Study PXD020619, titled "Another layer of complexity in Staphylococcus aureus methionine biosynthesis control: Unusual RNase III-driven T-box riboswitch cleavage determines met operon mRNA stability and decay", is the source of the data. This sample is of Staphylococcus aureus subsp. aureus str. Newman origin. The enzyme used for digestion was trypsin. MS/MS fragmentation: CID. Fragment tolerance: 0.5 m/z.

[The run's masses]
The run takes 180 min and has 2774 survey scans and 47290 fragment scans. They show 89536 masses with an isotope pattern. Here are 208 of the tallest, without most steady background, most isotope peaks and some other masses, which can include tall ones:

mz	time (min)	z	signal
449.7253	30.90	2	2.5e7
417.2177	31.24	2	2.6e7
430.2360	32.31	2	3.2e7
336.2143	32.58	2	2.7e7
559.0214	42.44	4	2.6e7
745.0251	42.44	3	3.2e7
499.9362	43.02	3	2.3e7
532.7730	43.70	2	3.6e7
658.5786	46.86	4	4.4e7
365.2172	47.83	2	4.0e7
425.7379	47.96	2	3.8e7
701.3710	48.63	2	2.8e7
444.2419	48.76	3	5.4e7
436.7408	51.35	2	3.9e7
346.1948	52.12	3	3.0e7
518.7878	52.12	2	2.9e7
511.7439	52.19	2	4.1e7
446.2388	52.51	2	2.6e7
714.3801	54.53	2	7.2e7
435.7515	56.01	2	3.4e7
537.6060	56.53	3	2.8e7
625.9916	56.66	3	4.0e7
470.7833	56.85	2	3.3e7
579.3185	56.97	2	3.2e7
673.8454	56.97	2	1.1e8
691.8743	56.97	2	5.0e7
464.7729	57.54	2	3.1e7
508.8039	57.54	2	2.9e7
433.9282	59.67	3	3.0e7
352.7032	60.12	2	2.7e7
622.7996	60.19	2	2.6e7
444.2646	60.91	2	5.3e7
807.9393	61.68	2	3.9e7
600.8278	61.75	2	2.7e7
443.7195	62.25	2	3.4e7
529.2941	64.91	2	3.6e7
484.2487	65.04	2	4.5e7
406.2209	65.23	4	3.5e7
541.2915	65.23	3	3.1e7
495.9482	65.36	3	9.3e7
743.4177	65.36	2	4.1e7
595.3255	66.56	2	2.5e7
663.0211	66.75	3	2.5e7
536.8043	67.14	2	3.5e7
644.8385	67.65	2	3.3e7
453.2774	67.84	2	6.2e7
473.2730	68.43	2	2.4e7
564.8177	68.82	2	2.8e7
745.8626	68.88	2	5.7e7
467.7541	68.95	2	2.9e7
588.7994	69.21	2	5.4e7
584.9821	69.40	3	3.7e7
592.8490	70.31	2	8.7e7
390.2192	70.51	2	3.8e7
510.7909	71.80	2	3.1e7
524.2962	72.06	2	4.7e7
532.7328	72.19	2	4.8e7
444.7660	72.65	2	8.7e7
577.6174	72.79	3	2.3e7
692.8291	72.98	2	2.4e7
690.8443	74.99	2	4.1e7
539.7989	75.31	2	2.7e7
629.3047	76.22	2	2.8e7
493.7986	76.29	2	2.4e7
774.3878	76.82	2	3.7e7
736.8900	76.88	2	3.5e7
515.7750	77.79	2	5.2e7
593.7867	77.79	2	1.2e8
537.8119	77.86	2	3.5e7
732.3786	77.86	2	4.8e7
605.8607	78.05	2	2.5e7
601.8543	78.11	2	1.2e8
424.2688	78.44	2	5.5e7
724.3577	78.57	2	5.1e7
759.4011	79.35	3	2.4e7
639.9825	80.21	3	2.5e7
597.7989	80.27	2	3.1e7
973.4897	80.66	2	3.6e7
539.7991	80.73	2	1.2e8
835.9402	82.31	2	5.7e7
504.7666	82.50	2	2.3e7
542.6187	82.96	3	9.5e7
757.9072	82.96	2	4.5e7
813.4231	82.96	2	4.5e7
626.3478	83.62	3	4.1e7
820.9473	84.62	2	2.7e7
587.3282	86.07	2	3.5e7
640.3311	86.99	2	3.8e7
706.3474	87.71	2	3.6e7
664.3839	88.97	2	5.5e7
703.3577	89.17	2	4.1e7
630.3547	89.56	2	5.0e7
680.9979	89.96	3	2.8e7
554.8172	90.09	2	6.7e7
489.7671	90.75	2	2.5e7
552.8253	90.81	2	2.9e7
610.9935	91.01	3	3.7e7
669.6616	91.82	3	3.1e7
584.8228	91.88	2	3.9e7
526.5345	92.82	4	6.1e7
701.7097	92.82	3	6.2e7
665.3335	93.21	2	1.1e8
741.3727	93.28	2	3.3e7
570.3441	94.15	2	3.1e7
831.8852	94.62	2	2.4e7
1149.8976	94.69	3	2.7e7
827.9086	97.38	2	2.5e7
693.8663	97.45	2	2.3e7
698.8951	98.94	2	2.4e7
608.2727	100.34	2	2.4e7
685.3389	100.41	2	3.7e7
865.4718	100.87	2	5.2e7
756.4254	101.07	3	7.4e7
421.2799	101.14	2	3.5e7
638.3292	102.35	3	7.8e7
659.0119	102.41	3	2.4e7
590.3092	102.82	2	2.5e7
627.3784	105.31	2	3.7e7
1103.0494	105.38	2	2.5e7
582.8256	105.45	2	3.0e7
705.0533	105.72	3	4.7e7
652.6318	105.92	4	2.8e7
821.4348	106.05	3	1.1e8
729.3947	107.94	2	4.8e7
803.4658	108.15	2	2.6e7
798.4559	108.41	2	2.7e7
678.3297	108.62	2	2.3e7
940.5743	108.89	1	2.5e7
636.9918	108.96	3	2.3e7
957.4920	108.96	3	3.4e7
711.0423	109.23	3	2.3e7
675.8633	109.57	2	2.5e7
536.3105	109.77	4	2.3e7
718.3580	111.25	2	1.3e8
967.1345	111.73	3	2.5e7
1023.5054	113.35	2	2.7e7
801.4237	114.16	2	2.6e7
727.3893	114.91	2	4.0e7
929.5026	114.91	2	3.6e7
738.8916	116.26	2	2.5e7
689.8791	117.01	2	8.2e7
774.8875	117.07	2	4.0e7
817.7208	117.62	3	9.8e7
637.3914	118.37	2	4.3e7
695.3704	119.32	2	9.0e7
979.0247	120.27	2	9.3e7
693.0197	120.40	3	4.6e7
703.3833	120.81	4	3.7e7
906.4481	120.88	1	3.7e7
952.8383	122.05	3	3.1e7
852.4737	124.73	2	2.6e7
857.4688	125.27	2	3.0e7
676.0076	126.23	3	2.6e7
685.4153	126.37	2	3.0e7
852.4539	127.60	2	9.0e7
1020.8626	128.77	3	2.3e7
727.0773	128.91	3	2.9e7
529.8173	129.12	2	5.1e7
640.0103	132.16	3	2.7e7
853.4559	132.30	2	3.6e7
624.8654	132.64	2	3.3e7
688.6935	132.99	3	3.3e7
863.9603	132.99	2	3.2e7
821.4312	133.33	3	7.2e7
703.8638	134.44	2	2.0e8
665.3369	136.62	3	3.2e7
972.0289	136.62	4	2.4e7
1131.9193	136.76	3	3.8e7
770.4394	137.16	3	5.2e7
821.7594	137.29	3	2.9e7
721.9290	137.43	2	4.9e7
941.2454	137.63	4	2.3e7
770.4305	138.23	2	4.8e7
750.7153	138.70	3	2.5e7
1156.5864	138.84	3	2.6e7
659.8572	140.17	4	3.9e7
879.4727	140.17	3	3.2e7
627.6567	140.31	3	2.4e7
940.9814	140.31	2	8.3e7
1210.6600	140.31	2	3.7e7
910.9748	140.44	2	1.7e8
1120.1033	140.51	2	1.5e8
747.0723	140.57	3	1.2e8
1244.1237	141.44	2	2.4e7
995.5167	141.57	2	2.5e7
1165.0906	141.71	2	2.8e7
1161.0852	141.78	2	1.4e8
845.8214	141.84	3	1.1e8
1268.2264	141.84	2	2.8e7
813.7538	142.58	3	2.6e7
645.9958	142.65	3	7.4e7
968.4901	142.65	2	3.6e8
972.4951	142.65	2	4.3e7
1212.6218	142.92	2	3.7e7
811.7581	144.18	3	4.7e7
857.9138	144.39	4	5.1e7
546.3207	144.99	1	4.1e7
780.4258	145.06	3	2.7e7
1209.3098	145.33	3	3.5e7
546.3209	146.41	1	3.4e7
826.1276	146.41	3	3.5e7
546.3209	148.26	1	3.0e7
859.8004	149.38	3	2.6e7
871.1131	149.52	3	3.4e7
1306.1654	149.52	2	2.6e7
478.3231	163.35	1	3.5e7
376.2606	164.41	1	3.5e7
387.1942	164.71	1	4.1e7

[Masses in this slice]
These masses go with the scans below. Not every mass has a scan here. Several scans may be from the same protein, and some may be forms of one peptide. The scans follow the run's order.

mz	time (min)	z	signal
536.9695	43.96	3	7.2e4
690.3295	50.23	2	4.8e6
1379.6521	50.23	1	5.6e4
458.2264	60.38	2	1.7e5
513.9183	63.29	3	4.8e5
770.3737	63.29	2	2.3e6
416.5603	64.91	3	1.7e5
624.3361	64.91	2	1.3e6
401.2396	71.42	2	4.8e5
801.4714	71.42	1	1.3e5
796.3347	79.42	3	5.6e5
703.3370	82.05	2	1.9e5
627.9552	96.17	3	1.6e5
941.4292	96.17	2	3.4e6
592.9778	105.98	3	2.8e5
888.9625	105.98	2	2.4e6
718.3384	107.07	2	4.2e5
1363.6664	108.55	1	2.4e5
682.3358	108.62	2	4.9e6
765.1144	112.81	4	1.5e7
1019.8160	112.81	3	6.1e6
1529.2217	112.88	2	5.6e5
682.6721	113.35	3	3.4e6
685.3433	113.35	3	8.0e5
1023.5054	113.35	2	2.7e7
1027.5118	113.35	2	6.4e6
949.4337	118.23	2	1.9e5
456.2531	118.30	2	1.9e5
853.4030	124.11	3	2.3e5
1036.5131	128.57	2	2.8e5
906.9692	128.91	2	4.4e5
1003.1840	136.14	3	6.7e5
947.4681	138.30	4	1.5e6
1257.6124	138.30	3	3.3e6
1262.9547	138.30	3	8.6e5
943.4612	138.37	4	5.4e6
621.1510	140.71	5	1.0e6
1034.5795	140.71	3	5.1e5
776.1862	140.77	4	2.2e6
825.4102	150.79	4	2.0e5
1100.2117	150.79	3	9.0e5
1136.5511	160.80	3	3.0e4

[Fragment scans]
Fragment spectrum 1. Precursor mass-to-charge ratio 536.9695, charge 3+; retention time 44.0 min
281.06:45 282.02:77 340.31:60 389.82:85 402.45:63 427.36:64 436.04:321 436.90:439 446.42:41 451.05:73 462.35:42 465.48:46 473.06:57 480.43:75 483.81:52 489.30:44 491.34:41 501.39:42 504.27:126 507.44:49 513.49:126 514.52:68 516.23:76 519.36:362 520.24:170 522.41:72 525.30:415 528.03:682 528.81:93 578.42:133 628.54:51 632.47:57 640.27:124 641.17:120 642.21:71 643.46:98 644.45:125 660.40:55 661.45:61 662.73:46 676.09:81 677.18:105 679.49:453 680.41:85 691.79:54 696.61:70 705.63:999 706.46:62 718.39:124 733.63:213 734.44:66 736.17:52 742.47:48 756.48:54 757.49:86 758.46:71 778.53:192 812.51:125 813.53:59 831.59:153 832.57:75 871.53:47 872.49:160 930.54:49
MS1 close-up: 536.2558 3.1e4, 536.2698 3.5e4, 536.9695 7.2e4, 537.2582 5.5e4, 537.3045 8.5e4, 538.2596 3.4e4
What each peak is: 705.63 is y13^2 | 679.49 is y6 | 778.53 is y7 | 831.59 is b8 | 578.42 is y5 | 513.49 is y14^3 | 644.45 is b6-NH3 | 718.39 is b7 | 677.18 is y12^2 | 643.46 is b6-H2O | 389.82 is y7^2 | 680.41 is y6 iso1 | 832.57 is b8 iso1 | 340.31 is y6^2 | 446.42 is y8^2 | 491.34 is y4
Candidates: {"AKGYQLGIVTSDTKK": "secure, 99%"}
Source protein: Haloacid dehalogenase-like hydrolase (NWMN_0517, A0A0H3K6G3)

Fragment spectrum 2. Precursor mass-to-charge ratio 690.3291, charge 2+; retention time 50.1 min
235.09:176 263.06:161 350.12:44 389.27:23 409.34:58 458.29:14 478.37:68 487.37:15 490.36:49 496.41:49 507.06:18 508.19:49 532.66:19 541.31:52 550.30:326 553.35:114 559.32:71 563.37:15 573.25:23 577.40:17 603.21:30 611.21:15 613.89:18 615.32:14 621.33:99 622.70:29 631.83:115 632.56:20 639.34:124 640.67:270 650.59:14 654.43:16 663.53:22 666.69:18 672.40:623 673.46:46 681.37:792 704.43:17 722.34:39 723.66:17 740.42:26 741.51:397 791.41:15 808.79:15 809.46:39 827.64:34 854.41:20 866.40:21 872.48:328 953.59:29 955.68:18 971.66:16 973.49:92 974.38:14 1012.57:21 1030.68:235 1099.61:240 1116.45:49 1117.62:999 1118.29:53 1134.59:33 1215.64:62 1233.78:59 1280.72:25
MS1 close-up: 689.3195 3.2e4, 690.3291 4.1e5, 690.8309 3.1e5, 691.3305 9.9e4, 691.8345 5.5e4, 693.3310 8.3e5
What each peak is: 1117.62 is y11 | 681.37 is precursor-H2O^2 | 741.51 is y7 | 872.48 is y8 | 550.30 is y11-H2O^2 | 640.67 is y6 or y12^2 | 1099.61 is y11-H2O | 1030.68 is y10 | 235.09 is a2 | 263.06 is b2 | 639.34 is b6 | 631.83 is y12-H2O^2 | 553.35 is y5 | 621.33 is b6-H2O | 973.49 is y9 | 559.32 is y11^2 | 1215.64 is b12-H2O | 1233.78 is b12 | 409.34 is y3 | 1116.45 is b11-H2O | 508.19 is b5 | 496.41 is y4 | 490.36 is b5-H2O | 350.12 is b3 | 809.46 is b8-H2O | 722.34 is b7-H2O | 827.64 is b8 | 1134.59 is b11 | 953.59 is b10-H2O | 740.42 is b7 | 1280.72 is y12 | 389.27 is b4-H2O | 866.40 is b9-H2O | 1012.57 is y10-H2O | 974.38 is y9 iso1
Candidates: {"VYSGTMTSGSYVK": "secure, 99%"}
Source protein: Elongation factor G (fusA, P68790)

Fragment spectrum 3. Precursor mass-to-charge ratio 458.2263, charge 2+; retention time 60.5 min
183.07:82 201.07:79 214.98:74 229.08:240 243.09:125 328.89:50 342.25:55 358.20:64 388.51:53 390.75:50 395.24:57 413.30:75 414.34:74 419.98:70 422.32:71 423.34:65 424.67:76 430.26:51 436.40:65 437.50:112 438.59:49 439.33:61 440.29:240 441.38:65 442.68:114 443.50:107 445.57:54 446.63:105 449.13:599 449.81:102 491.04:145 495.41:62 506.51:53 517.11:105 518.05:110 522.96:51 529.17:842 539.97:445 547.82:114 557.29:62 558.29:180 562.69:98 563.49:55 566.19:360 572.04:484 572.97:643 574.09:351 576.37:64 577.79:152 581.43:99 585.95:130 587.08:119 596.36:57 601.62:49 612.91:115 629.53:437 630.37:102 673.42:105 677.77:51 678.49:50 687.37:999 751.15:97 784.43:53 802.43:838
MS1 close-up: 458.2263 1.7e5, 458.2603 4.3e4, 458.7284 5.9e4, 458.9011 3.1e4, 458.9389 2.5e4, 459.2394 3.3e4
What each peak is: 687.37 is y5 | 802.43 is y6 | 449.13 is precursor-H2O^2 | 229.08 is b2 | 558.29 is y4 | 201.07 is a2 | 358.20 is b3 | 395.24 is y3 | 784.43 is y6-H2O
Candidates: {"IDEYTFK": "probable, 95%"}
Source protein: Alanine racemase 2 (alr2, P63482)

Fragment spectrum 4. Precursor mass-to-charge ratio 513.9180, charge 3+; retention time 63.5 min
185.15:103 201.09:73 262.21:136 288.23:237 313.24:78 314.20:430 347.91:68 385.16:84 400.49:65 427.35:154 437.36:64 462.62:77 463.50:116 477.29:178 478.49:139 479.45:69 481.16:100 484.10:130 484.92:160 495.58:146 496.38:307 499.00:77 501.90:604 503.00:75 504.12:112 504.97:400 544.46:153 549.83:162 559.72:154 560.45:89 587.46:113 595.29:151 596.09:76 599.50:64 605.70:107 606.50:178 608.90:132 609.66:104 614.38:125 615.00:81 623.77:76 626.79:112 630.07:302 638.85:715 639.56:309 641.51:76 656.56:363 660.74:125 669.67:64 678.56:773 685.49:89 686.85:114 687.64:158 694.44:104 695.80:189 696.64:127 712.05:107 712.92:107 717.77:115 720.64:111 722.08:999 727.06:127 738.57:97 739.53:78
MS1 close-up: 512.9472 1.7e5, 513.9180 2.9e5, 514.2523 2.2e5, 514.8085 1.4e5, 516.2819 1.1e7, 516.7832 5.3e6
What each peak is: 314.20 is b4 | 630.07 is y7 | 427.35 is b11^2 | 595.29 is b8-NH3 | 481.16 is b7-H2O | 385.16 is b5
Candidates: {"QGAGAGGLIGAGPPSGEGS": "probable, 90%"}
Source protein: Uncharacterized protein (QU38_01590, A0AA40JQ18)

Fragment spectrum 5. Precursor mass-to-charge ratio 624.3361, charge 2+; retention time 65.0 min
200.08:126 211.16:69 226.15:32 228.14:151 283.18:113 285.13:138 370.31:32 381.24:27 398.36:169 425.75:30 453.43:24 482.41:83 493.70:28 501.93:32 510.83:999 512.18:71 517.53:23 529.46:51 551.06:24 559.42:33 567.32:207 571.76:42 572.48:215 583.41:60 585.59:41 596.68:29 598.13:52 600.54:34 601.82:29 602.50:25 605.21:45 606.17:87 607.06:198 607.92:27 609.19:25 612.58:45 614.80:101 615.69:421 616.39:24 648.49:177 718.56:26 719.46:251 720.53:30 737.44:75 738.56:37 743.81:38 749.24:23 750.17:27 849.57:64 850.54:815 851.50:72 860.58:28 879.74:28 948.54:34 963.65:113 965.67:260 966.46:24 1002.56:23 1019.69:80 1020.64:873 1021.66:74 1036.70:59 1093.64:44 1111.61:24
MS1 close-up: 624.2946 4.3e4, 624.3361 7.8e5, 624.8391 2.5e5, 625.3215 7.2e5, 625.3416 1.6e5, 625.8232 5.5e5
What each peak is: 510.83 is y10^2 | 1020.64 is y10 | 850.54 is y8 | 615.69 is precursor-H2O^2 | 965.67 is b9 | 719.46 is y7 | 572.48 is a6 | 567.32 is y11^2 | 648.49 is y6 | 398.36 is b4 or y4 | 228.14 is b2 | 285.13 is b3 | 200.08 is a2 | 283.18 is y3 | 963.65 is y9 | 482.41 is y9^2 | 1019.69 is b10-NH3 | 737.44 is b7 | 1021.66 is y10 iso1 | 851.50 is y8 iso1 | 211.16 is b2-NH3 | 583.41 is b6-NH3 | 1036.70 is b10 | 529.46 is b5 | 1093.64 is b11 | 738.56 is b7 iso1 | 948.54 is b9-NH3 | 600.54 is b6 | 370.31 is a4 | 1002.56 is y10-H2O
Candidates: {"NIGIMAHIDAGK[+8.0142]": "secure, 99%"}
Source protein: Elongation factor G (fusA, P68790)

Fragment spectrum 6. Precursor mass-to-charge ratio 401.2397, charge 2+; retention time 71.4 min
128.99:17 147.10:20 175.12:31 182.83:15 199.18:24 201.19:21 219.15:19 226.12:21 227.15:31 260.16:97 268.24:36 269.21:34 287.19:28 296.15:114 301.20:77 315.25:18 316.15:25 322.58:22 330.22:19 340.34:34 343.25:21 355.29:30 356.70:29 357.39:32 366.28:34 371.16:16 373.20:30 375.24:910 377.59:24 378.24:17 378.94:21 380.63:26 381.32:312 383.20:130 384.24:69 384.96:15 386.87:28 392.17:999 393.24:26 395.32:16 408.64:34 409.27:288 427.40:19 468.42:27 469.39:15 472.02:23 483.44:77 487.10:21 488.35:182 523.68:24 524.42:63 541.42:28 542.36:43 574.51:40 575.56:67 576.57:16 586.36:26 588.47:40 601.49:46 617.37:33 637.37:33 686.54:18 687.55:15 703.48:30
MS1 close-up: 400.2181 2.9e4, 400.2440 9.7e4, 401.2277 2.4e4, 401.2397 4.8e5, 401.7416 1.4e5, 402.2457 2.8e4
What each peak is: 392.17 is precursor-H2O^2 | 375.24 is y3 | 409.27 is b4-H2O | 488.35 is y4 | 296.15 is b3-H2O | 260.16 is y2 | 601.49 is y5 | 542.36 is b5 | 637.37 is b6-H2O | 201.19 is b2 | 147.10 is y1
Candidates: {"EALIDLK": "secure, 99%"}
Source protein: Haloacid dehalogenase-like hydrolase (NWMN_0517, A0A0H3K6G3)

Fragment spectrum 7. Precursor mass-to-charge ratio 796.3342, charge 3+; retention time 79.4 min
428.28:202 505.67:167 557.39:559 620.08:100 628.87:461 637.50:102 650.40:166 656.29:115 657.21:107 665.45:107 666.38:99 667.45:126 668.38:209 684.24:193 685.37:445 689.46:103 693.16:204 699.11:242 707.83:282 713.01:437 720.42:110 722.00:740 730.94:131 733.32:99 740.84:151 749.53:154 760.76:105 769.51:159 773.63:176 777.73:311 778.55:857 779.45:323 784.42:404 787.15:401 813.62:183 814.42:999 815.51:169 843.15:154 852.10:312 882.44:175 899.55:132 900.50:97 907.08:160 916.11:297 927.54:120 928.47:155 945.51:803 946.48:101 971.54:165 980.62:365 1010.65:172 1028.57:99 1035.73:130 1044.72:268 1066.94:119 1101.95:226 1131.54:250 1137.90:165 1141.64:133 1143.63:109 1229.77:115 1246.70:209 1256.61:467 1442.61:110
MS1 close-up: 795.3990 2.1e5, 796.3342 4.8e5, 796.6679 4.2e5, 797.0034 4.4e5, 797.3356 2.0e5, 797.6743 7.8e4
What each peak is: 814.42 is y6 | 778.55 is b14-H2O^2 | 945.51 is y7 | 722.00 is b13^2 | 557.39 is y4 | 1256.61 is b12 | 628.87 is b12^2 | 685.37 is y5 | 713.01 is b13-H2O^2 | 787.15 is b14^2 | 980.62 is b17^2 | 852.10 is b15^2 | 916.11 is b16^2 | 1044.72 is y17^2 or b18^2 | 1131.54 is y8 | 1101.95 is b19^2 | 1246.70 is y9 | 668.38 is y5-NH3 | 428.28 is y3 | 882.44 is b9 | 1010.65 is b10 | 815.51 is y6 iso1 | 505.67 is b10^2 | 971.54 is b17-H2O^2 | 907.08 is b16-H2O^2 | 928.47 is y7-NH3 | 843.15 is b15-H2O^2 | 1141.64 is b11 | 1035.73 is b18-H2O^2 or y17-H2O^2 | 667.45 is b6 or y5-H2O | 1442.61 is b13 | 689.46 is y10^2 | 946.48 is y7 iso1
Candidates: {"IGETHEGASQMDWMEQEQDR[+10.0083]": "secure, 99%"}
Source protein: Elongation factor G (fusA, P68790)

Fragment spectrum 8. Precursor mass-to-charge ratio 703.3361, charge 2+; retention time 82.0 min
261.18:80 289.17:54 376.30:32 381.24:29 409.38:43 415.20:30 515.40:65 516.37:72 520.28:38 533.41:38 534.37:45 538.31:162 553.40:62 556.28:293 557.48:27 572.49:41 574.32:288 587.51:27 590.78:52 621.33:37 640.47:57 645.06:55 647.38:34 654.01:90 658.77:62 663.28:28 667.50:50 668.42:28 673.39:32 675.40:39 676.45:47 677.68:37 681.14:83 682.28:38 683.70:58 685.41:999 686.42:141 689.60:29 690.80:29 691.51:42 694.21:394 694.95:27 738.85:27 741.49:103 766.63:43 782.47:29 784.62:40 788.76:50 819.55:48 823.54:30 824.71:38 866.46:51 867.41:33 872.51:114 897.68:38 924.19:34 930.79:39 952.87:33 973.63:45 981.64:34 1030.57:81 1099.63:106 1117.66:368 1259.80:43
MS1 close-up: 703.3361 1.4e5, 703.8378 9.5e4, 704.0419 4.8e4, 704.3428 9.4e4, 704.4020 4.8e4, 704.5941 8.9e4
Against scan 2, this peptide measures about 26.01 Da heavier. The peaks in common include scan 2's y3, y5, y7, y8, y9, y10 and y11. Shifted by that mass: that scan's b2 to 289.17, b3 to 376.30, b5 to 534.37.
What each peak is: 694.21 is precursor-H2O^2 | 1117.66 is y11 | 872.51 is y8 | 1099.63 is y11-H2O | 741.49 is y7 | 1030.57 is y10 | 261.18 is a2 | 516.37 is b5-H2O | 553.40 is y5 | 640.47 is y6 | 289.17 is b2 | 534.37 is b5 | 973.63 is y9 | 409.38 is y3 | 647.38 is b6-H2O | 376.30 is b3 | 415.20 is b4-H2O
Candidates: {"[+26.0157]-VYSGTMTSGSYVK": "favoured, 70%"}
Source protein: Elongation factor G (fusA, P68790), if the peptide is right

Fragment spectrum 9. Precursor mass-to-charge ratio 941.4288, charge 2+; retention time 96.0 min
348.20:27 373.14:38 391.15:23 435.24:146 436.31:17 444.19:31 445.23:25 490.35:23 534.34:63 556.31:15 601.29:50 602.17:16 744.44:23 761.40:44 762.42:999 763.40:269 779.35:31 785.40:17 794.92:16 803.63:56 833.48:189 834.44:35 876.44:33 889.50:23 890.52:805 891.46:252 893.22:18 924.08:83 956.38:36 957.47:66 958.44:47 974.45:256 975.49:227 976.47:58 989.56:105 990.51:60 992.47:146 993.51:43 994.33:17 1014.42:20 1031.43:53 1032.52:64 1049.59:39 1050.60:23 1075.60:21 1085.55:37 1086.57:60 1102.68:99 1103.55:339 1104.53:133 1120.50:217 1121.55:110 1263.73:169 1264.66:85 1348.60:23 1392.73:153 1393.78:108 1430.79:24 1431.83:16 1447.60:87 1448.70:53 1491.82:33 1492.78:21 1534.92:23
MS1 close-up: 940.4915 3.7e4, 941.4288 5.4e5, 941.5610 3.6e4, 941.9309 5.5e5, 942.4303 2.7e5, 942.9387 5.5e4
What each peak is: 762.42 is y6 | 890.52 is y8 | 1103.55 is y10 | 763.40 is y6 iso1 | 974.45 is b8-H2O | 891.46 is y8 iso1 | 1120.50 is b10 | 833.48 is y7 | 1263.73 is y11 | 1392.73 is y12 | 435.24 is y3 | 992.47 is b8 | 1104.53 is y10 iso1 | 1121.55 is b10 iso1 | 1393.78 is y12 iso1 | 989.56 is y9 | 1447.60 is b13 | 1264.66 is y11 iso1 | 1032.52 is b9-NH3 | 534.34 is y4 | 990.51 is y9 iso1 | 1086.57 is y10-NH3 | 803.63 is y14^2 | 1448.70 is b13 iso1 | 1031.43 is b9-H2O | 601.29 is b5-H2O | 761.40 is b6-H2O | 993.51 is b8 iso1 | 1049.59 is b9 | 373.14 is b3-H2O | 1085.55 is y10-H2O | 834.44 is y7 iso1 | 1491.82 is y13 | 876.44 is b7-NH3 | 779.35 is b6 | 348.20 is y2 | 1430.79 is b13-NH3 | 490.35 is b4 | 744.44 is y6-H2O | 1348.60 is b12 | 1050.60 is b9 iso1 | 391.15 is b3 | 1492.78 is y13 iso1 | 436.31 is y3 iso1 | 1431.83 is b13-NH3 iso1
Candidates: {"EFNVEC[+57.0215]NVGAPMVSYR[+10.0083]": "secure, 99%"}
Source protein: Elongation factor G (fusA, P68790)

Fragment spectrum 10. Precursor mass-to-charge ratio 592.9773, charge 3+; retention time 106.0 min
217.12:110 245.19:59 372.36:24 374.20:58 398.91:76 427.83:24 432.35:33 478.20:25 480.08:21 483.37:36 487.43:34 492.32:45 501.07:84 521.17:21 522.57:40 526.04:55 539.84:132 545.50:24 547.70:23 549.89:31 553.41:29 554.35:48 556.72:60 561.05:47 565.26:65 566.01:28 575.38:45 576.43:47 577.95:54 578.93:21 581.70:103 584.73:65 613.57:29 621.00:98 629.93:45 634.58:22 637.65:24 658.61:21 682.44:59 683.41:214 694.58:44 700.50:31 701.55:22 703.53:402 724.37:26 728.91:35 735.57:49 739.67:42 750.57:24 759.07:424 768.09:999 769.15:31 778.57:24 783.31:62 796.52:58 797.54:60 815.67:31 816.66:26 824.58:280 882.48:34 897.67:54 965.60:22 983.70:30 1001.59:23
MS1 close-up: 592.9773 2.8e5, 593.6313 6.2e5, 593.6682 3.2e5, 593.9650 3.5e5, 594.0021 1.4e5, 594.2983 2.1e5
What each peak is: 703.53 is b12^2 | 683.41 is y6-NH3 | 492.32 is b5-H2O | 432.35 is y7^2 | 700.50 is y6 | 372.36 is y3
Candidates: {"VLSPLFEQYNVDPQK": "probable, 95%"}
Source protein: Haloacid dehalogenase-like hydrolase (NWMN_0517, A0A0H3K6G3)

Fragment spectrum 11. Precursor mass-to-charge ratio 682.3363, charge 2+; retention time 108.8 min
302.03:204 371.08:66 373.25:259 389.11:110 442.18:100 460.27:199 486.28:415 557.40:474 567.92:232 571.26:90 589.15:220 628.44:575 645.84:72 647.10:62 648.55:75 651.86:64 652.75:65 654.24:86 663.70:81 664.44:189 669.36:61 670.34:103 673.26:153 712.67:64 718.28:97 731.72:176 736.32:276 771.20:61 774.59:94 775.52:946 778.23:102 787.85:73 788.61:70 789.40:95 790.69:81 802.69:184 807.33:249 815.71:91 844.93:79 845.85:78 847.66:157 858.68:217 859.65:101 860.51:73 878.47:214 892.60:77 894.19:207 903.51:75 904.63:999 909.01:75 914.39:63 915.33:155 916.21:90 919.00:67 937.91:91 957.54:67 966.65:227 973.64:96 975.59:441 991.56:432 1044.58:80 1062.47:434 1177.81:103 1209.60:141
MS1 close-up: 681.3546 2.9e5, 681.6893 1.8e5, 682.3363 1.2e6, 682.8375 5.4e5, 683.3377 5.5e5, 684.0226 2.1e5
What each peak is: 904.63 is y8 | 775.52 is y7 | 628.44 is y6 | 557.40 is y5 | 975.59 is y9 | 1062.47 is y10 or b11 | 991.56 is b10 | 486.28 is y4 | 736.32 is b7 | 373.25 is y3 | 807.33 is b8 | 589.15 is b6 | 878.47 is b9 | 302.03 is b3 or y2 | 460.27 is b5 | 673.26 is precursor-H2O^2 | 1209.60 is b12 | 389.11 is b4 | 1177.81 is y11 | 442.18 is b5-H2O | 718.28 is b7-H2O | 789.40 is b8-H2O | 571.26 is b6-H2O | 1044.58 is b11-H2O or y10-H2O | 957.54 is y9-H2O | 371.08 is b4-H2O | 647.10 is y12^2
Candidates: {"ADDSAEFAALAFK[+8.0142]": "secure, 99%"}
Source protein: Elongation factor G (fusA, P68790)

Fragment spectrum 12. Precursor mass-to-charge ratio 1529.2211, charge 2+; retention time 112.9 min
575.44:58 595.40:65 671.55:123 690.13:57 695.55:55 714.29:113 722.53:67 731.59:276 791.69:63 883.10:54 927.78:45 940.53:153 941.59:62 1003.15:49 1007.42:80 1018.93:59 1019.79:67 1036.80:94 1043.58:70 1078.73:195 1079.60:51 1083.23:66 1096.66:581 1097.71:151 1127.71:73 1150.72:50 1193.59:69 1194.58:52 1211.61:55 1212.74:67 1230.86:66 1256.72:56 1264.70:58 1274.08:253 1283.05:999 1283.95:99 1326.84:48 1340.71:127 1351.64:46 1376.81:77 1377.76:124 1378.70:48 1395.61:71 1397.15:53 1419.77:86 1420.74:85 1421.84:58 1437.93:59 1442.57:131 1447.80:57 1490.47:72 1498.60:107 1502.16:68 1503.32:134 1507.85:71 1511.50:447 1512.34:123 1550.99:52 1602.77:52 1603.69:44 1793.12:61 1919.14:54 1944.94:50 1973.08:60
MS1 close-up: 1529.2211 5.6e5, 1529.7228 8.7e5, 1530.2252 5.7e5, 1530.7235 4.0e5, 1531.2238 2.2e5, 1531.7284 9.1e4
What each peak is: 1283.05 is y22^2 | 1096.66 is y9 | 731.59 is y6 | 1078.73 is y9-H2O | 1097.71 is y9 iso1 | 1442.57 is b25^2 | 1340.71 is y11 | 714.29 is y6-NH3 | 1419.77 is y12-H2O | 1007.42 is b9 | 1507.85 is b13 | 1193.59 is y10-H2O | 1793.12 is y15 | 1437.93 is y12 | 575.44 is y5 | 1447.80 is y25^2 | 1211.61 is y10 | 1602.77 is b14-H2O | 1550.99 is y13 | 1944.94 is b17-NH3
Candidates: {"YTNDLGTEIEEIEIPEDHLDRAEEAR": "secure, 99%"}
Source protein: Elongation factor G (fusA, P68790)

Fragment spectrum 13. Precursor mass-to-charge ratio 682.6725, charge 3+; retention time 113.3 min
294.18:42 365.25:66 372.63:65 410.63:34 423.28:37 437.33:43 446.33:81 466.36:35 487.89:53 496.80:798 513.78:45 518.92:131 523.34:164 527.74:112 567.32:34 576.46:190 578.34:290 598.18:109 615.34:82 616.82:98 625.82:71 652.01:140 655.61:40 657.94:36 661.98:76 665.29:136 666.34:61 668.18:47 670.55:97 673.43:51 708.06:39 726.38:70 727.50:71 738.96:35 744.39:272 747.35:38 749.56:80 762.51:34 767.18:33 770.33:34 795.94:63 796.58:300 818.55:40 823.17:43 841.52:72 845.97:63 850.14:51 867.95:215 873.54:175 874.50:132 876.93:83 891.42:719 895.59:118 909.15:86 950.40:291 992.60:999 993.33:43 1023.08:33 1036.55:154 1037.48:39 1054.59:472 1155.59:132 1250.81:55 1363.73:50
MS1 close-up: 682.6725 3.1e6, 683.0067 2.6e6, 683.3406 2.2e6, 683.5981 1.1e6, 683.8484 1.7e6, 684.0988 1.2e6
What each peak is: 992.60 is y9 | 496.80 is y9^2 | 891.42 is b8 | 1054.59 is b9 | 796.58 is y7 | 950.40 is b17^2 or y17-H2O^2 | 578.34 is y10^2 | 744.39 is b7 | 867.95 is b16-H2O^2 | 576.46 is b10^2 | 873.54 is y15^2 or b8-H2O | 523.34 is y5 | 1036.55 is b9-H2O | 652.01 is y11^2 | 665.29 is y6-H2O | 1155.59 is y10 | 518.92 is b9-H2O^2 | 895.59 is y8 | 527.74 is b9^2 | 616.82 is b11-H2O^2 | 876.93 is b16^2 | 615.34 is b6 | 446.33 is b8^2 | 841.52 is b15^2 | 625.82 is b11^2 | 726.38 is b7-H2O | 365.25 is y3 | 1250.81 is b11 | 487.89 is y9-H2O^2 | 673.43 is b12-H2O^2 | 1363.73 is b12 | 823.17 is y14^2 | 294.18 is y2 | 466.36 is y4 | 567.32 is b10-H2O^2 | 762.51 is b13^2
Candidates: {"QATTNVEFYPVLC[+57.0215]GTAFK": "secure, 99%"}
Source protein: Elongation factor G (fusA, P68790)

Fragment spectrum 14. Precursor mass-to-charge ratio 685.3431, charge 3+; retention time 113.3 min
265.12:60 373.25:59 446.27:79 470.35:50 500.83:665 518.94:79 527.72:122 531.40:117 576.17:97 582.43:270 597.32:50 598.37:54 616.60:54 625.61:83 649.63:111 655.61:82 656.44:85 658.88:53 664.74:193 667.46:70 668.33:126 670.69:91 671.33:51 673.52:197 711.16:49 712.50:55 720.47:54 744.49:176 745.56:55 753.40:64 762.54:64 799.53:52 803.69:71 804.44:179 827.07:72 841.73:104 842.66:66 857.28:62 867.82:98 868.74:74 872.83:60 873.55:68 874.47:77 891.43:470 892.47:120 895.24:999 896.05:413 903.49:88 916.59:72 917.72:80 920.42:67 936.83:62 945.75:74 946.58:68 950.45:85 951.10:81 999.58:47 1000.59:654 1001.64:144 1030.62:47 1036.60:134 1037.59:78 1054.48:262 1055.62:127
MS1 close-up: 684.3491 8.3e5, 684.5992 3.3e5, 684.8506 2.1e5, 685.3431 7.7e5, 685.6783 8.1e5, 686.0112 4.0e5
Compared with scan 13, this peptide measures about 8.01 Da heavier. The peaks in common include scan 13's b7, b8, b9, b9^2, b10^2, b13^2 and b15^2. Shifted by that mass: that scan's y3 to 373.25, y5 to 531.40, y7 to 804.44, y8 to 903.49, y9 to 1000.59.
What each peak is: 500.83 is y9^2 | 1000.59 is y9 | 891.43 is b8 | 582.43 is y10^2 | 1054.48 is b9 | 673.52 is b12-H2O^2 | 804.44 is y7 | 744.49 is b7 | 1001.64 is y9 iso1 | 1055.62 is b9 iso1 | 527.72 is b9^2 | 892.47 is b8 iso1 | 531.40 is y5 | 841.73 is b15^2 | 576.17 is b10^2 | 903.49 is y8 | 950.45 is b17^2 | 874.47 is b8-NH3 | 827.07 is y14^2 | 762.54 is b13^2 | 753.40 is b13-H2O^2 | 373.25 is y3 | 745.56 is b7 iso1 | 720.47 is y12^2 | 598.37 is b6-NH3 | 597.32 is b6-H2O
Candidates: {"QATTNVEFYPVLC[+57.0215]GTAFK[+8.0142]": "secure, 99%"}
Source protein: Elongation factor G (fusA, P68790)

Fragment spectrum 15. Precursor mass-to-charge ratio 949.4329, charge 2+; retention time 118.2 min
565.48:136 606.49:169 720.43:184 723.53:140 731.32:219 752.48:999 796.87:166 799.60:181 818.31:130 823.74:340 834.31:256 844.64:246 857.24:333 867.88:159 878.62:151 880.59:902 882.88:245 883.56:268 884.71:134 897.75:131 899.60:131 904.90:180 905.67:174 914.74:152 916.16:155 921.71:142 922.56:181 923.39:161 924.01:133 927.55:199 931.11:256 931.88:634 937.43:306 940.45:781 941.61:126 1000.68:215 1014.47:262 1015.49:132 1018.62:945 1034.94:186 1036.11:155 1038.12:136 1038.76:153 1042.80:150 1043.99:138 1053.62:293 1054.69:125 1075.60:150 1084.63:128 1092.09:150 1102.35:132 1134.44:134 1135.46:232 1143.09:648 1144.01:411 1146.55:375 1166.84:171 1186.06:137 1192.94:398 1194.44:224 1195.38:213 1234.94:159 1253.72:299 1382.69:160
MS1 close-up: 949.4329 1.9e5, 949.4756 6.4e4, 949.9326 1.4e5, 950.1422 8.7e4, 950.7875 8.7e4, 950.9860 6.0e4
What each peak is: 752.48 is y6 | 1018.62 is b8 | 880.59 is y8 | 940.45 is precursor-H2O^2 | 1146.55 is b10 | 1253.72 is y11 | 1382.69 is y12 | 1075.60 is b9
Candidates: {"[+26.0157]-EFNVEC[+57.0215]NVGAPMVSYR": "outside chance, 35%"}
Source protein: Elongation factor G (fusA, P68790), if the peptide is right

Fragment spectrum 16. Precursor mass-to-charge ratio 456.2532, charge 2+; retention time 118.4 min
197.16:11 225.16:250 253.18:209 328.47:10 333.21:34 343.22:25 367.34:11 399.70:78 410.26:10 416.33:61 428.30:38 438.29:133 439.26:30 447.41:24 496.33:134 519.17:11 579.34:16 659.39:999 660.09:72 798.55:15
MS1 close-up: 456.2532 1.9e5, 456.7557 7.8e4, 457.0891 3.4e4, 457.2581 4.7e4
What each peak is: none made
Candidates: not identified

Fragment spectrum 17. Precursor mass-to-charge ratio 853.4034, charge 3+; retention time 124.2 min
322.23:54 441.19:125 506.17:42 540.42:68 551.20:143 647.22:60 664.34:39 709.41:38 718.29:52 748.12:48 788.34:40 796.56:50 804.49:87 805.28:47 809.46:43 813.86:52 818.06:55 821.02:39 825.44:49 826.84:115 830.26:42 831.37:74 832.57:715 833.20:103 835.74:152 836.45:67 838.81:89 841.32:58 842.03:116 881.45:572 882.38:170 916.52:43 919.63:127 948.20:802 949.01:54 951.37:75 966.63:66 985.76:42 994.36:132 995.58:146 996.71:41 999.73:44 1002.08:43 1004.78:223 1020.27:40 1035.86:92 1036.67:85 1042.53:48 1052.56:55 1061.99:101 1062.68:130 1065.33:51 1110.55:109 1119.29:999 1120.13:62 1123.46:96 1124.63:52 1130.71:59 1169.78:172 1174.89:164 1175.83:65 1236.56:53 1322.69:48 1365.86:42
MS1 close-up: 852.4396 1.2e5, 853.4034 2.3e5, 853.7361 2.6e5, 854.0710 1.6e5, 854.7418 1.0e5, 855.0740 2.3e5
What each peak is: 1119.29 is y19^2 | 948.20 is y16^2 | 881.45 is y7 | 1004.78 is y17^2 | 1169.78 is y20^2 | 882.38 is y7 iso1 | 995.58 is y17-H2O^2 | 551.20 is b4 | 994.36 is y8 | 919.63 is y15^2 | 441.19 is y7^2 | 1061.99 is y18^2 | 1123.46 is y9 | 804.49 is y13^2 | 951.37 is b8 | 540.42 is y4 | 647.22 is b5-NH3 | 322.23 is b2 | 1236.56 is y10 | 1124.63 is y9 iso1 | 718.29 is b12^2 | 748.12 is y12^2 | 1322.69 is b11 | 664.34 is b5 | 709.41 is b12-H2O^2
Candidates: {"[+57.0215]-YTNDLGTEIEEIEIPEDHLDR": "favoured, 80%"}
Source protein: Elongation factor G (fusA, P68790), if the peptide is right

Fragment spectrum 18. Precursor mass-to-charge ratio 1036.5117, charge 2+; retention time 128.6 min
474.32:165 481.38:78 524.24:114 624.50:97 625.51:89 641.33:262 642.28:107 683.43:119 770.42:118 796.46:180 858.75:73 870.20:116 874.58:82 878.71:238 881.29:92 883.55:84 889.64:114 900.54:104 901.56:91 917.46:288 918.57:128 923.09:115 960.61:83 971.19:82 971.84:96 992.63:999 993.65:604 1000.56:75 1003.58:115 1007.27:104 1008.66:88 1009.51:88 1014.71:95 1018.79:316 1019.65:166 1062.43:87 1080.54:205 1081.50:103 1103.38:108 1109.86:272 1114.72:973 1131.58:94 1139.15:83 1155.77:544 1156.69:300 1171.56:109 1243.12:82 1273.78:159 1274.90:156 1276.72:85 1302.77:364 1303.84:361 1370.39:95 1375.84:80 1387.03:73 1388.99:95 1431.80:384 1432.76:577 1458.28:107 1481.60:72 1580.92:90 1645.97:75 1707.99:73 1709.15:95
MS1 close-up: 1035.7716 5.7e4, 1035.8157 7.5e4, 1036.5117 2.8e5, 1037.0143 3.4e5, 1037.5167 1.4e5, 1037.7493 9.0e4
What each peak is: 992.63 is y9 | 993.65 is y9 iso1 | 1155.77 is y10 | 1431.80 is y12 | 1302.77 is y11 | 1303.84 is y11 iso1 | 1156.69 is y10 iso1 | 917.46 is b8 | 641.33 is b6 | 1080.54 is b9 | 796.46 is y7 | 918.57 is b8 iso1 | 683.43 is y6 | 770.42 is b7 | 524.24 is b5-H2O | 642.28 is b6 iso1 | 900.54 is b8-NH3 | 1081.50 is b9 iso1 | 624.50 is b6-NH3 | 1709.15 is b15 iso1 | 1276.72 is b11 | 1707.99 is b15
Candidates: {"[+26.0157]-QATTNVEFYPVLC[+57.0215]GTAFK": "uncertain, 40%"}
Source protein: Elongation factor G (fusA, P68790), if the peptide is right

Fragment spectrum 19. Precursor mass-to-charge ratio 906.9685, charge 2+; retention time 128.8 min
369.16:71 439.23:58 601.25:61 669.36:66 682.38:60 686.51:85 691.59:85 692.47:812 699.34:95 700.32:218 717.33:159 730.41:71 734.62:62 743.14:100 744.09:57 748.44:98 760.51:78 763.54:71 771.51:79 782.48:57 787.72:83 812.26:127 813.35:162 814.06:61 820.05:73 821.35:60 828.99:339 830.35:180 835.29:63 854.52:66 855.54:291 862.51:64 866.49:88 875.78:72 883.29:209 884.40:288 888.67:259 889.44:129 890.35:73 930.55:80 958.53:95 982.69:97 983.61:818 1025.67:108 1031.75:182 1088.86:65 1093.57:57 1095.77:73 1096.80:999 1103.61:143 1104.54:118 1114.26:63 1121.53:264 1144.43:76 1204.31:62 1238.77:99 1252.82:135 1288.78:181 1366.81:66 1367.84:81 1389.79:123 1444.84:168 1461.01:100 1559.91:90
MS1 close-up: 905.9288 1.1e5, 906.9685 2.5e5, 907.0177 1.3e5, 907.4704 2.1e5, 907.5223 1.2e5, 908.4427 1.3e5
What each peak is: 1096.80 is y10 | 983.61 is y9 | 692.47 is y6 | 855.54 is y7 | 884.40 is b9-NH3 | 1121.53 is b11 | 700.32 is b7-NH3 | 830.35 is b8 | 1444.84 is b14 | 813.35 is b8-NH3 | 717.33 is b7 | 1103.61 is b11-H2O | 1252.82 is y12 | 748.44 is y14^2 | 958.53 is b10 | 699.34 is b7-H2O | 1559.91 is b15 | 369.16 is y3 | 1366.81 is y13 | 814.06 is y15^2 | 601.25 is b6-NH3 | 1093.57 is a11
Candidates: {"DAMENGVLAGYPLIDVK[+8.0142]": "secure, 99%"}
Source protein: Elongation factor G (fusA, P68790)

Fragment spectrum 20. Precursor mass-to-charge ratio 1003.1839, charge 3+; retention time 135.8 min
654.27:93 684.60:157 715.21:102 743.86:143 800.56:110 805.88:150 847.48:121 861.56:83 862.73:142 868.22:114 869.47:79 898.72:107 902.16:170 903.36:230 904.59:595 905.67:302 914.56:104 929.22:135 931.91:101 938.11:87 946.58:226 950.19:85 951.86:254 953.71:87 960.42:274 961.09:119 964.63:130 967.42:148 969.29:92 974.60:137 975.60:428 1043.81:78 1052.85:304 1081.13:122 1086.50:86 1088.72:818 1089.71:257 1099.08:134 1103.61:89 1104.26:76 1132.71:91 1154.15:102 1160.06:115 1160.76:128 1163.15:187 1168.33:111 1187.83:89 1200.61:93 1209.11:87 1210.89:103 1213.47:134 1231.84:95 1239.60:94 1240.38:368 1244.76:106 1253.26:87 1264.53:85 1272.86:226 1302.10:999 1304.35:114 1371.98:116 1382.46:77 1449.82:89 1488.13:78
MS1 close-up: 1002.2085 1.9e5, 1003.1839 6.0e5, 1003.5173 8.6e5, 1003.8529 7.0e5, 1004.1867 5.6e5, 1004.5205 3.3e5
What each peak is: 1302.10 is y25^2 | 1088.72 is y10 | 904.59 is y8 | 975.60 is y9 | 1052.85 is b20^2 | 905.67 is y8 iso1 | 960.42 is b18^2 or y27^3 | 1089.71 is y10 iso1 | 946.58 is b9 | 902.16 is b17-H2O^2 or y17-H2O^2 | 684.60 is y6 | 1081.13 is b21^2 | 847.48 is y7 | 1244.76 is y12 | 1187.83 is y11 | 1253.26 is y24^2 | 1043.81 is b20-H2O^2
Candidates: {"EYIPSVEAGLKDAM[+15.9949]ENGVLAGYPLIDVK": "secure, 99%"}
Source protein: Elongation factor G (fusA, P68790)

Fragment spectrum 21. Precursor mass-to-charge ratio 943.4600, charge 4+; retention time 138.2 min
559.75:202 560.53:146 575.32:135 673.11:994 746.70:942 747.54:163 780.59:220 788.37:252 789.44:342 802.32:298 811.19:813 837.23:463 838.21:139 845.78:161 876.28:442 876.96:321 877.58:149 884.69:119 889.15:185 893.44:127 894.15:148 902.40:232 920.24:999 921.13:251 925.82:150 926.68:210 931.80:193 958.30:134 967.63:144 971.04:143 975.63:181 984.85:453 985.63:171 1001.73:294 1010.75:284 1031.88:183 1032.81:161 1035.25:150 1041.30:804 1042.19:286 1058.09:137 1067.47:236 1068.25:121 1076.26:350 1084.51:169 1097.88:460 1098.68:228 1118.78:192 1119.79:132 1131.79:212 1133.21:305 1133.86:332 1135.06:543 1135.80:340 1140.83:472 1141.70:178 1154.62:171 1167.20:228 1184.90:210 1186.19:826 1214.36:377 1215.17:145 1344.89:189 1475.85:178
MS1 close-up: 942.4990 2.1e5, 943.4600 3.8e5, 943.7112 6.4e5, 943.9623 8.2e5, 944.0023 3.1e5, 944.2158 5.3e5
What each peak is: 920.24 is y16^2 | 673.11 is y12^2 | 746.70 is y13^2 | 811.19 is y14^2 | 1041.30 is y18^2 | 1140.83 is b21^2 | 1097.88 is y19^2 | 984.85 is y17^2 | 1214.36 is b22^2 | 1076.26 is b20^2 | 789.44 is b15^2 | 1133.86 is b31^3 | 1133.21 is y30^3 | 1010.75 is b19^2 | 902.40 is b17^2 | 1118.78 is y10 | 1344.89 is y12 | 889.15 is y23^3 | 1119.79 is y10 iso1 | 893.44 is b17-H2O^2 or a9
Candidates: {"DTGTGDTLC[+57.0215]GEKNDIILESMEFPEPVIHLSVEPK": "probable, 90%"}
Source protein: Elongation factor G (fusA, P68790)

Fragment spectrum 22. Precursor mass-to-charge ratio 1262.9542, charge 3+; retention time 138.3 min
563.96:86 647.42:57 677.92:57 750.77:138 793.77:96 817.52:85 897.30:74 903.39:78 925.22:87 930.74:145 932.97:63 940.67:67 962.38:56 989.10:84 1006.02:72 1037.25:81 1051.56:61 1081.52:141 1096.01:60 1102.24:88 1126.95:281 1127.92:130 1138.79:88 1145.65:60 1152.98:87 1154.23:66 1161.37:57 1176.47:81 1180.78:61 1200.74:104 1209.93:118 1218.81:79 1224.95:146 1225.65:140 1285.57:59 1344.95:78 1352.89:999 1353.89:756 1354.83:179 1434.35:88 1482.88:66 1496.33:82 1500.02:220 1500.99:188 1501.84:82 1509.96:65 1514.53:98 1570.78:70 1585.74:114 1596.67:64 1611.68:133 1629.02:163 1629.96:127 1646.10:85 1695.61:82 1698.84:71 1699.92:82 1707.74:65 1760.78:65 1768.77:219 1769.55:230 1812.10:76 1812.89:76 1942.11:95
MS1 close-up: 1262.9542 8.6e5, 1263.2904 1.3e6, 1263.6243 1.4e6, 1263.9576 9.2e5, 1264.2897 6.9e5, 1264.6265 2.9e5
What each peak is: 1352.89 is y12 | 1353.89 is y12 iso1 | 1126.95 is y10 | 1500.02 is y13 | 1768.77 is b32^2 | 1500.99 is y13 iso1 | 1629.02 is y14 | 1224.95 is y33^3 | 930.74 is y8 | 1225.65 is b12-H2O | 750.77 is y13^2 | 1127.92 is y10 iso1 | 1629.96 is y14 iso1 | 1585.74 is b15 | 793.77 is b15^2 | 563.96 is y10^2 | 817.52 is y7 | 1699.92 is b16 iso1 | 903.39 is b9-H2O | 1812.10 is b17 | 1698.84 is b16 | 1570.78 is y27^2 | 1482.88 is y13-NH3
Candidates: {"DTGTGDTLC[+57.0215]GEK[+8.0142]NDIILESMEFPEPVIHLSVEPK[+8.0142]": "probable, 90%"}
Source protein: Elongation factor G (fusA, P68790)

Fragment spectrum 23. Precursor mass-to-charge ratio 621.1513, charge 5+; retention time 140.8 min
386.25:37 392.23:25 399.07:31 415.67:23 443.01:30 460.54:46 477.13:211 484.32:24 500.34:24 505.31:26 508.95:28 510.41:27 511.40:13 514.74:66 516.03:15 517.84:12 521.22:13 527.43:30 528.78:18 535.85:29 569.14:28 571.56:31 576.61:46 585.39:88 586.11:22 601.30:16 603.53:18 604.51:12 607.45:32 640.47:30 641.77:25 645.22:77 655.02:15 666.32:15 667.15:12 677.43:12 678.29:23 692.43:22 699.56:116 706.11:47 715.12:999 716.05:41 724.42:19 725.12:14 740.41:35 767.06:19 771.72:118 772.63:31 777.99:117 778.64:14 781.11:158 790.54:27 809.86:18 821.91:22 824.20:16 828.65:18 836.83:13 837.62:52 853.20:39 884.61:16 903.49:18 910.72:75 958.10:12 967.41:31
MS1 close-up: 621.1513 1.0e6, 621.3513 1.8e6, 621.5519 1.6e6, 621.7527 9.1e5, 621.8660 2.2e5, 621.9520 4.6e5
What each peak is: 715.12 is y13^2 | 781.11 is b14^2 | 771.72 is y14^2 | 777.99 is y21^3 | 699.56 is b13^2 | 585.39 is b11^2 | 910.72 is y16^2 | 837.62 is b15^2 | 640.47 is b6 | 527.43 is b5 | 692.43 is y6
Candidates: {"NKGVQLMLDAVIDYLPSPLDVKPIIGHR": "secure, 99%"}
Source protein: Elongation factor G (fusA, P68790)

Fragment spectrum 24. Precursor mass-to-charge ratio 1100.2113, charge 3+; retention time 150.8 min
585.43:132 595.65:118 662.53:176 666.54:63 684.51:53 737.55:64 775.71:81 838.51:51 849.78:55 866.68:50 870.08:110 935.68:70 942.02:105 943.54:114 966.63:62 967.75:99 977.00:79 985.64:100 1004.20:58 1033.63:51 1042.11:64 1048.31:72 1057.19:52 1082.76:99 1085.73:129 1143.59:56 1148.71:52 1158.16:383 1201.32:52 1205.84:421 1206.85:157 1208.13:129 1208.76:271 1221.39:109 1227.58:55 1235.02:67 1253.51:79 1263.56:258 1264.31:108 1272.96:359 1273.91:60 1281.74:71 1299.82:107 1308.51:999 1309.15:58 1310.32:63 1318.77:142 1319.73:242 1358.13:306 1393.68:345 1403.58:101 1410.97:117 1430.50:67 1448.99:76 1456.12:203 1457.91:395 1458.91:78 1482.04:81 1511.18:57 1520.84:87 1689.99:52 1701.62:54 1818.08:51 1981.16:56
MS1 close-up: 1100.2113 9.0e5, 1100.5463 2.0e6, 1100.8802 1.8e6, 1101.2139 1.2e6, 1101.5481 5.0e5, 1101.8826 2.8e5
What each peak is: 1308.51 is y23^2 | 1205.84 is y11 | 1457.91 is y26^2 | 1272.96 is y22^2 | 1358.13 is y24^2 | 1456.12 is b27^2 | 662.53 is y6 | 1206.85 is y11 iso1 | 1318.77 is y12 | 585.43 is b6 | 1208.13 is y21^2 | 870.08 is y15^2 | 1403.58 is b26-H2O^2 | 985.64 is b10 | 967.75 is b10-H2O | 775.71 is y7 | 1482.04 is y13 | 1448.99 is y26-H2O^2 | 935.68 is y16^2 | 737.55 is b8-H2O | 1310.32 is b24-H2O^2 | 666.54 is b7-H2O | 1981.16 is b18 | 684.51 is b7 | 1689.99 is b16 | 1148.71 is y10 | 1033.63 is y9 | 1818.08 is b17
Candidates: {"ASLIEAVAETSDELMEKYLGDEEISVSELK": "secure, 99%"}
Source protein: Elongation factor G (fusA, P68790)

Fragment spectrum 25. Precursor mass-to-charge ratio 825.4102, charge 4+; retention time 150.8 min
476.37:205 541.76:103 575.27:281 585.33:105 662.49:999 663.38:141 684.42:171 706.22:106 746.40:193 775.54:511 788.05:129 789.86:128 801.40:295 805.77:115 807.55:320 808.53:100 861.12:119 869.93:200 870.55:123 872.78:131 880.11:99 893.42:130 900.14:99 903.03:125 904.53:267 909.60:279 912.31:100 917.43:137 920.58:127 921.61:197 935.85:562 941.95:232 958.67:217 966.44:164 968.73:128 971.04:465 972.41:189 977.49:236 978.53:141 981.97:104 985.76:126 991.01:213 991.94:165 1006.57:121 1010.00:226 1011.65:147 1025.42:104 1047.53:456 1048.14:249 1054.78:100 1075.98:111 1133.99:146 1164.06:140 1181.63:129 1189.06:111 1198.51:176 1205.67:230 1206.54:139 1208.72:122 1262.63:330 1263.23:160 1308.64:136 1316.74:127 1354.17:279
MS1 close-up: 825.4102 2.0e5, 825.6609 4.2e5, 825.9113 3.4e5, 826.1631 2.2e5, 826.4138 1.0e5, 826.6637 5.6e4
Same neutral mass as scan 24, at another charge and at about the same time. The peaks in common include scan 24's b6, b7, y6, y7, y11, y15^2 and y16^2.
What each peak is: 662.49 is y6 | 935.85 is y16^2 | 775.54 is y7 | 1047.53 is b19^2 | 1262.63 is b23^2 | 909.60 is b17^2 | 904.53 is y8 | 1205.67 is y11 | 991.01 is b18^2 | 476.37 is y4 | 869.93 is y15^2 | 684.42 is b7 | 663.38 is y6 iso1 | 1206.54 is y11 iso1 | 1316.74 is b13 | 585.33 is b6
Candidates: {"ASLIEAVAETSDELMEKYLGDEEISVSELK": "secure, 99%"}
Source protein: Elongation factor G (fusA, P68790)

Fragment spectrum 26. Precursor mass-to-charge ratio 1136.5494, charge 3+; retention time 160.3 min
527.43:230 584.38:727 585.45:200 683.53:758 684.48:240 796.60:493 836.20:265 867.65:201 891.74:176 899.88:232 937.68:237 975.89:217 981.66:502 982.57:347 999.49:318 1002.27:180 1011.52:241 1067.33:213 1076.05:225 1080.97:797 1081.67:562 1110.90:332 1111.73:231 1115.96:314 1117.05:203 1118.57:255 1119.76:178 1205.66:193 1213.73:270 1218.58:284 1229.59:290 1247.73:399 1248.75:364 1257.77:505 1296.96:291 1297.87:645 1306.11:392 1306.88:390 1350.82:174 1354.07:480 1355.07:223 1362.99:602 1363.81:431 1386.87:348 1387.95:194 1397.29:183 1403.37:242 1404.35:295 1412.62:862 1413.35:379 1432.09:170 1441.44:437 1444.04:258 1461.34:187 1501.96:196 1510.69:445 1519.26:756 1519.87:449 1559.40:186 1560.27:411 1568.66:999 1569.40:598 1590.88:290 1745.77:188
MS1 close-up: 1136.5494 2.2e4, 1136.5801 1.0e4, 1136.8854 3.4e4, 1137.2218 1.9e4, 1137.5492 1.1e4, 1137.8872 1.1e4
What each peak is: 1568.66 is b30^2 | 1412.62 is b26^2 | 1080.97 is y21^2 | 683.53 is y7 | 1519.26 is b29^2 | 584.38 is y6 | 1362.99 is b25^2 | 1257.77 is y12 | 981.66 is y10 | 796.60 is y8 | 1441.44 is b27^2 | 1247.73 is b11 | 1248.75 is b11 iso1 | 1386.87 is y13 | 982.57 is y10 iso1 | 1110.90 is y11 | 999.49 is b9 | 1229.59 is b11-H2O | 1590.88 is y15 | 1118.57 is a10 | 1011.52 is b19^2 | 684.48 is y7 iso1 | 1111.73 is y11 iso1 | 527.43 is y5 | 1076.05 is b20^2 | 867.65 is y9 | 585.45 is y6 iso1 | 1501.96 is y28^2 | 1387.95 is y13 iso1
Candidates: {"GQYGDVHIEFTPN[+0.9840]ETGAGFEFENAIVGGVVPR": "probable, 90%"}
Source protein: Elongation factor G (fusA, P68790)

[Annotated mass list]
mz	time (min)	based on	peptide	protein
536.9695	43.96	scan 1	AKGYQLGIVTSDTKK	Haloacid dehalogenase-like hydrolase (A0A0H3K6G3)
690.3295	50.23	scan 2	VYSGTMTSGSYVK	fusA
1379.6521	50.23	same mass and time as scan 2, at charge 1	VYSGTMTSGSYVK	fusA
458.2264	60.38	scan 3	IDEYTFK	alr2
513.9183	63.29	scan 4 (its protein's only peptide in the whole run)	QGAGAGGLIGAGPPSGEGS	Uncharacterized protein (A0AA40JQ18) (rests on one peptide)
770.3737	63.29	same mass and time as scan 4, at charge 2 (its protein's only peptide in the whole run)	QGAGAGGLIGAGPPSGEGS	Uncharacterized protein (A0AA40JQ18) (rests on one peptide)
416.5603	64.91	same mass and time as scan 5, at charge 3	NIGIMAHIDAGK[+8.0142]	fusA
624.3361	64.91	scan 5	NIGIMAHIDAGK[+8.0142]	fusA
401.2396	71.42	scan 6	EALIDLK	Haloacid dehalogenase-like hydrolase (A0A0H3K6G3)
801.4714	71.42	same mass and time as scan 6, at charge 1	EALIDLK	Haloacid dehalogenase-like hydrolase (A0A0H3K6G3)
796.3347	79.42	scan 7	IGETHEGASQMDWMEQEQDR[+10.0083]	fusA
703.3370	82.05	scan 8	[+26.0157]-VYSGTMTSGSYVK (uncertain)	fusA, if the peptide is right
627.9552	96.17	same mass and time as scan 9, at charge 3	EFNVEC[+57.0215]NVGAPMVSYR[+10.0083]	fusA
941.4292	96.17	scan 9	EFNVEC[+57.0215]NVGAPMVSYR[+10.0083]	fusA
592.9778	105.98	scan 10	VLSPLFEQYNVDPQK	Haloacid dehalogenase-like hydrolase (A0A0H3K6G3)
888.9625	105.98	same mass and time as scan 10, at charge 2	VLSPLFEQYNVDPQK	Haloacid dehalogenase-like hydrolase (A0A0H3K6G3)
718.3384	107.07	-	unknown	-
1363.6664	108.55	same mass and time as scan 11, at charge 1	ADDSAEFAALAFK[+8.0142]	fusA
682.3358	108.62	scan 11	ADDSAEFAALAFK[+8.0142]	fusA
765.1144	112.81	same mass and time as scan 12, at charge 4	YTNDLGTEIEEIEIPEDHLDRAEEAR	fusA
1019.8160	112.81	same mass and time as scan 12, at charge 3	YTNDLGTEIEEIEIPEDHLDRAEEAR	fusA
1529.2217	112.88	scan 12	YTNDLGTEIEEIEIPEDHLDRAEEAR	fusA
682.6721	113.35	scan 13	QATTNVEFYPVLC[+57.0215]GTAFK	fusA
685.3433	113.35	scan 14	QATTNVEFYPVLC[+57.0215]GTAFK[+8.0142]	fusA
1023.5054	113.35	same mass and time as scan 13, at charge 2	QATTNVEFYPVLC[+57.0215]GTAFK	fusA
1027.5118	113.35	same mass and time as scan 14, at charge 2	QATTNVEFYPVLC[+57.0215]GTAFK[+8.0142]	fusA
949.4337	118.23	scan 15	[+26.0157]-EFNVEC[+57.0215]NVGAPMVSYR (only a guess)	fusA, if the peptide is right
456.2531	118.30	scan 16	unknown	-
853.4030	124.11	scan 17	[+57.0215]-YTNDLGTEIEEIEIPEDHLDR (uncertain)	fusA, if the peptide is right
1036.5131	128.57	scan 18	[+26.0157]-QATTNVEFYPVLC[+57.0215]GTAFK (only a guess)	fusA, if the peptide is right
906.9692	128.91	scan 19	DAMENGVLAGYPLIDVK[+8.0142]	fusA
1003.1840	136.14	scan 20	EYIPSVEAGLKDAM[+15.9949]ENGVLAGYPLIDVK	fusA
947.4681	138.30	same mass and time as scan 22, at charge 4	DTGTGDTLC[+57.0215]GEK[+8.0142]NDIILESMEFPEPVIHLSVEPK[+8.0142]	fusA
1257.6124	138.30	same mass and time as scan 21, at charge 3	DTGTGDTLC[+57.0215]GEKNDIILESMEFPEPVIHLSVEPK	fusA
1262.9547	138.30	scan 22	DTGTGDTLC[+57.0215]GEK[+8.0142]NDIILESMEFPEPVIHLSVEPK[+8.0142]	fusA
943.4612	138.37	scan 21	DTGTGDTLC[+57.0215]GEKNDIILESMEFPEPVIHLSVEPK	fusA
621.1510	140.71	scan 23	NKGVQLMLDAVIDYLPSPLDVKPIIGHR	fusA
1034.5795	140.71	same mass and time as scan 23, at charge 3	NKGVQLMLDAVIDYLPSPLDVKPIIGHR	fusA
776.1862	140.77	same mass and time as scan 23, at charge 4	NKGVQLMLDAVIDYLPSPLDVKPIIGHR	fusA
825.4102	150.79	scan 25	ASLIEAVAETSDELMEKYLGDEEISVSELK	fusA
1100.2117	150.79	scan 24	ASLIEAVAETSDELMEKYLGDEEISVSELK	fusA
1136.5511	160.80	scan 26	GQYGDVHIEFTPN[+0.9840]ETGAGFEFENAIVGGVVPR	fusA

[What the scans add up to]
- Scans 1, 6 and 10: 3 peptides of Haloacid dehalogenase-like hydrolase (NWMN_0517, A0A0H3K6G3). These scans cover residues 106-127 and 160-174 of its 227 residues.
- Scans 2, 5, 7, 9, 11, 12, 13, 14, 19, 20, 21, 22, 23, 24, 25 and 26: 13 peptides of Elongation factor G (fusA, P68790). These scans cover residues 12-23, 40-59, 186-241, 246-291, 303-315, 330-342, 382-415, 468-483 and 504-563 of its 693 residues. Scans 8, 15, 17 and 18 may belong here too.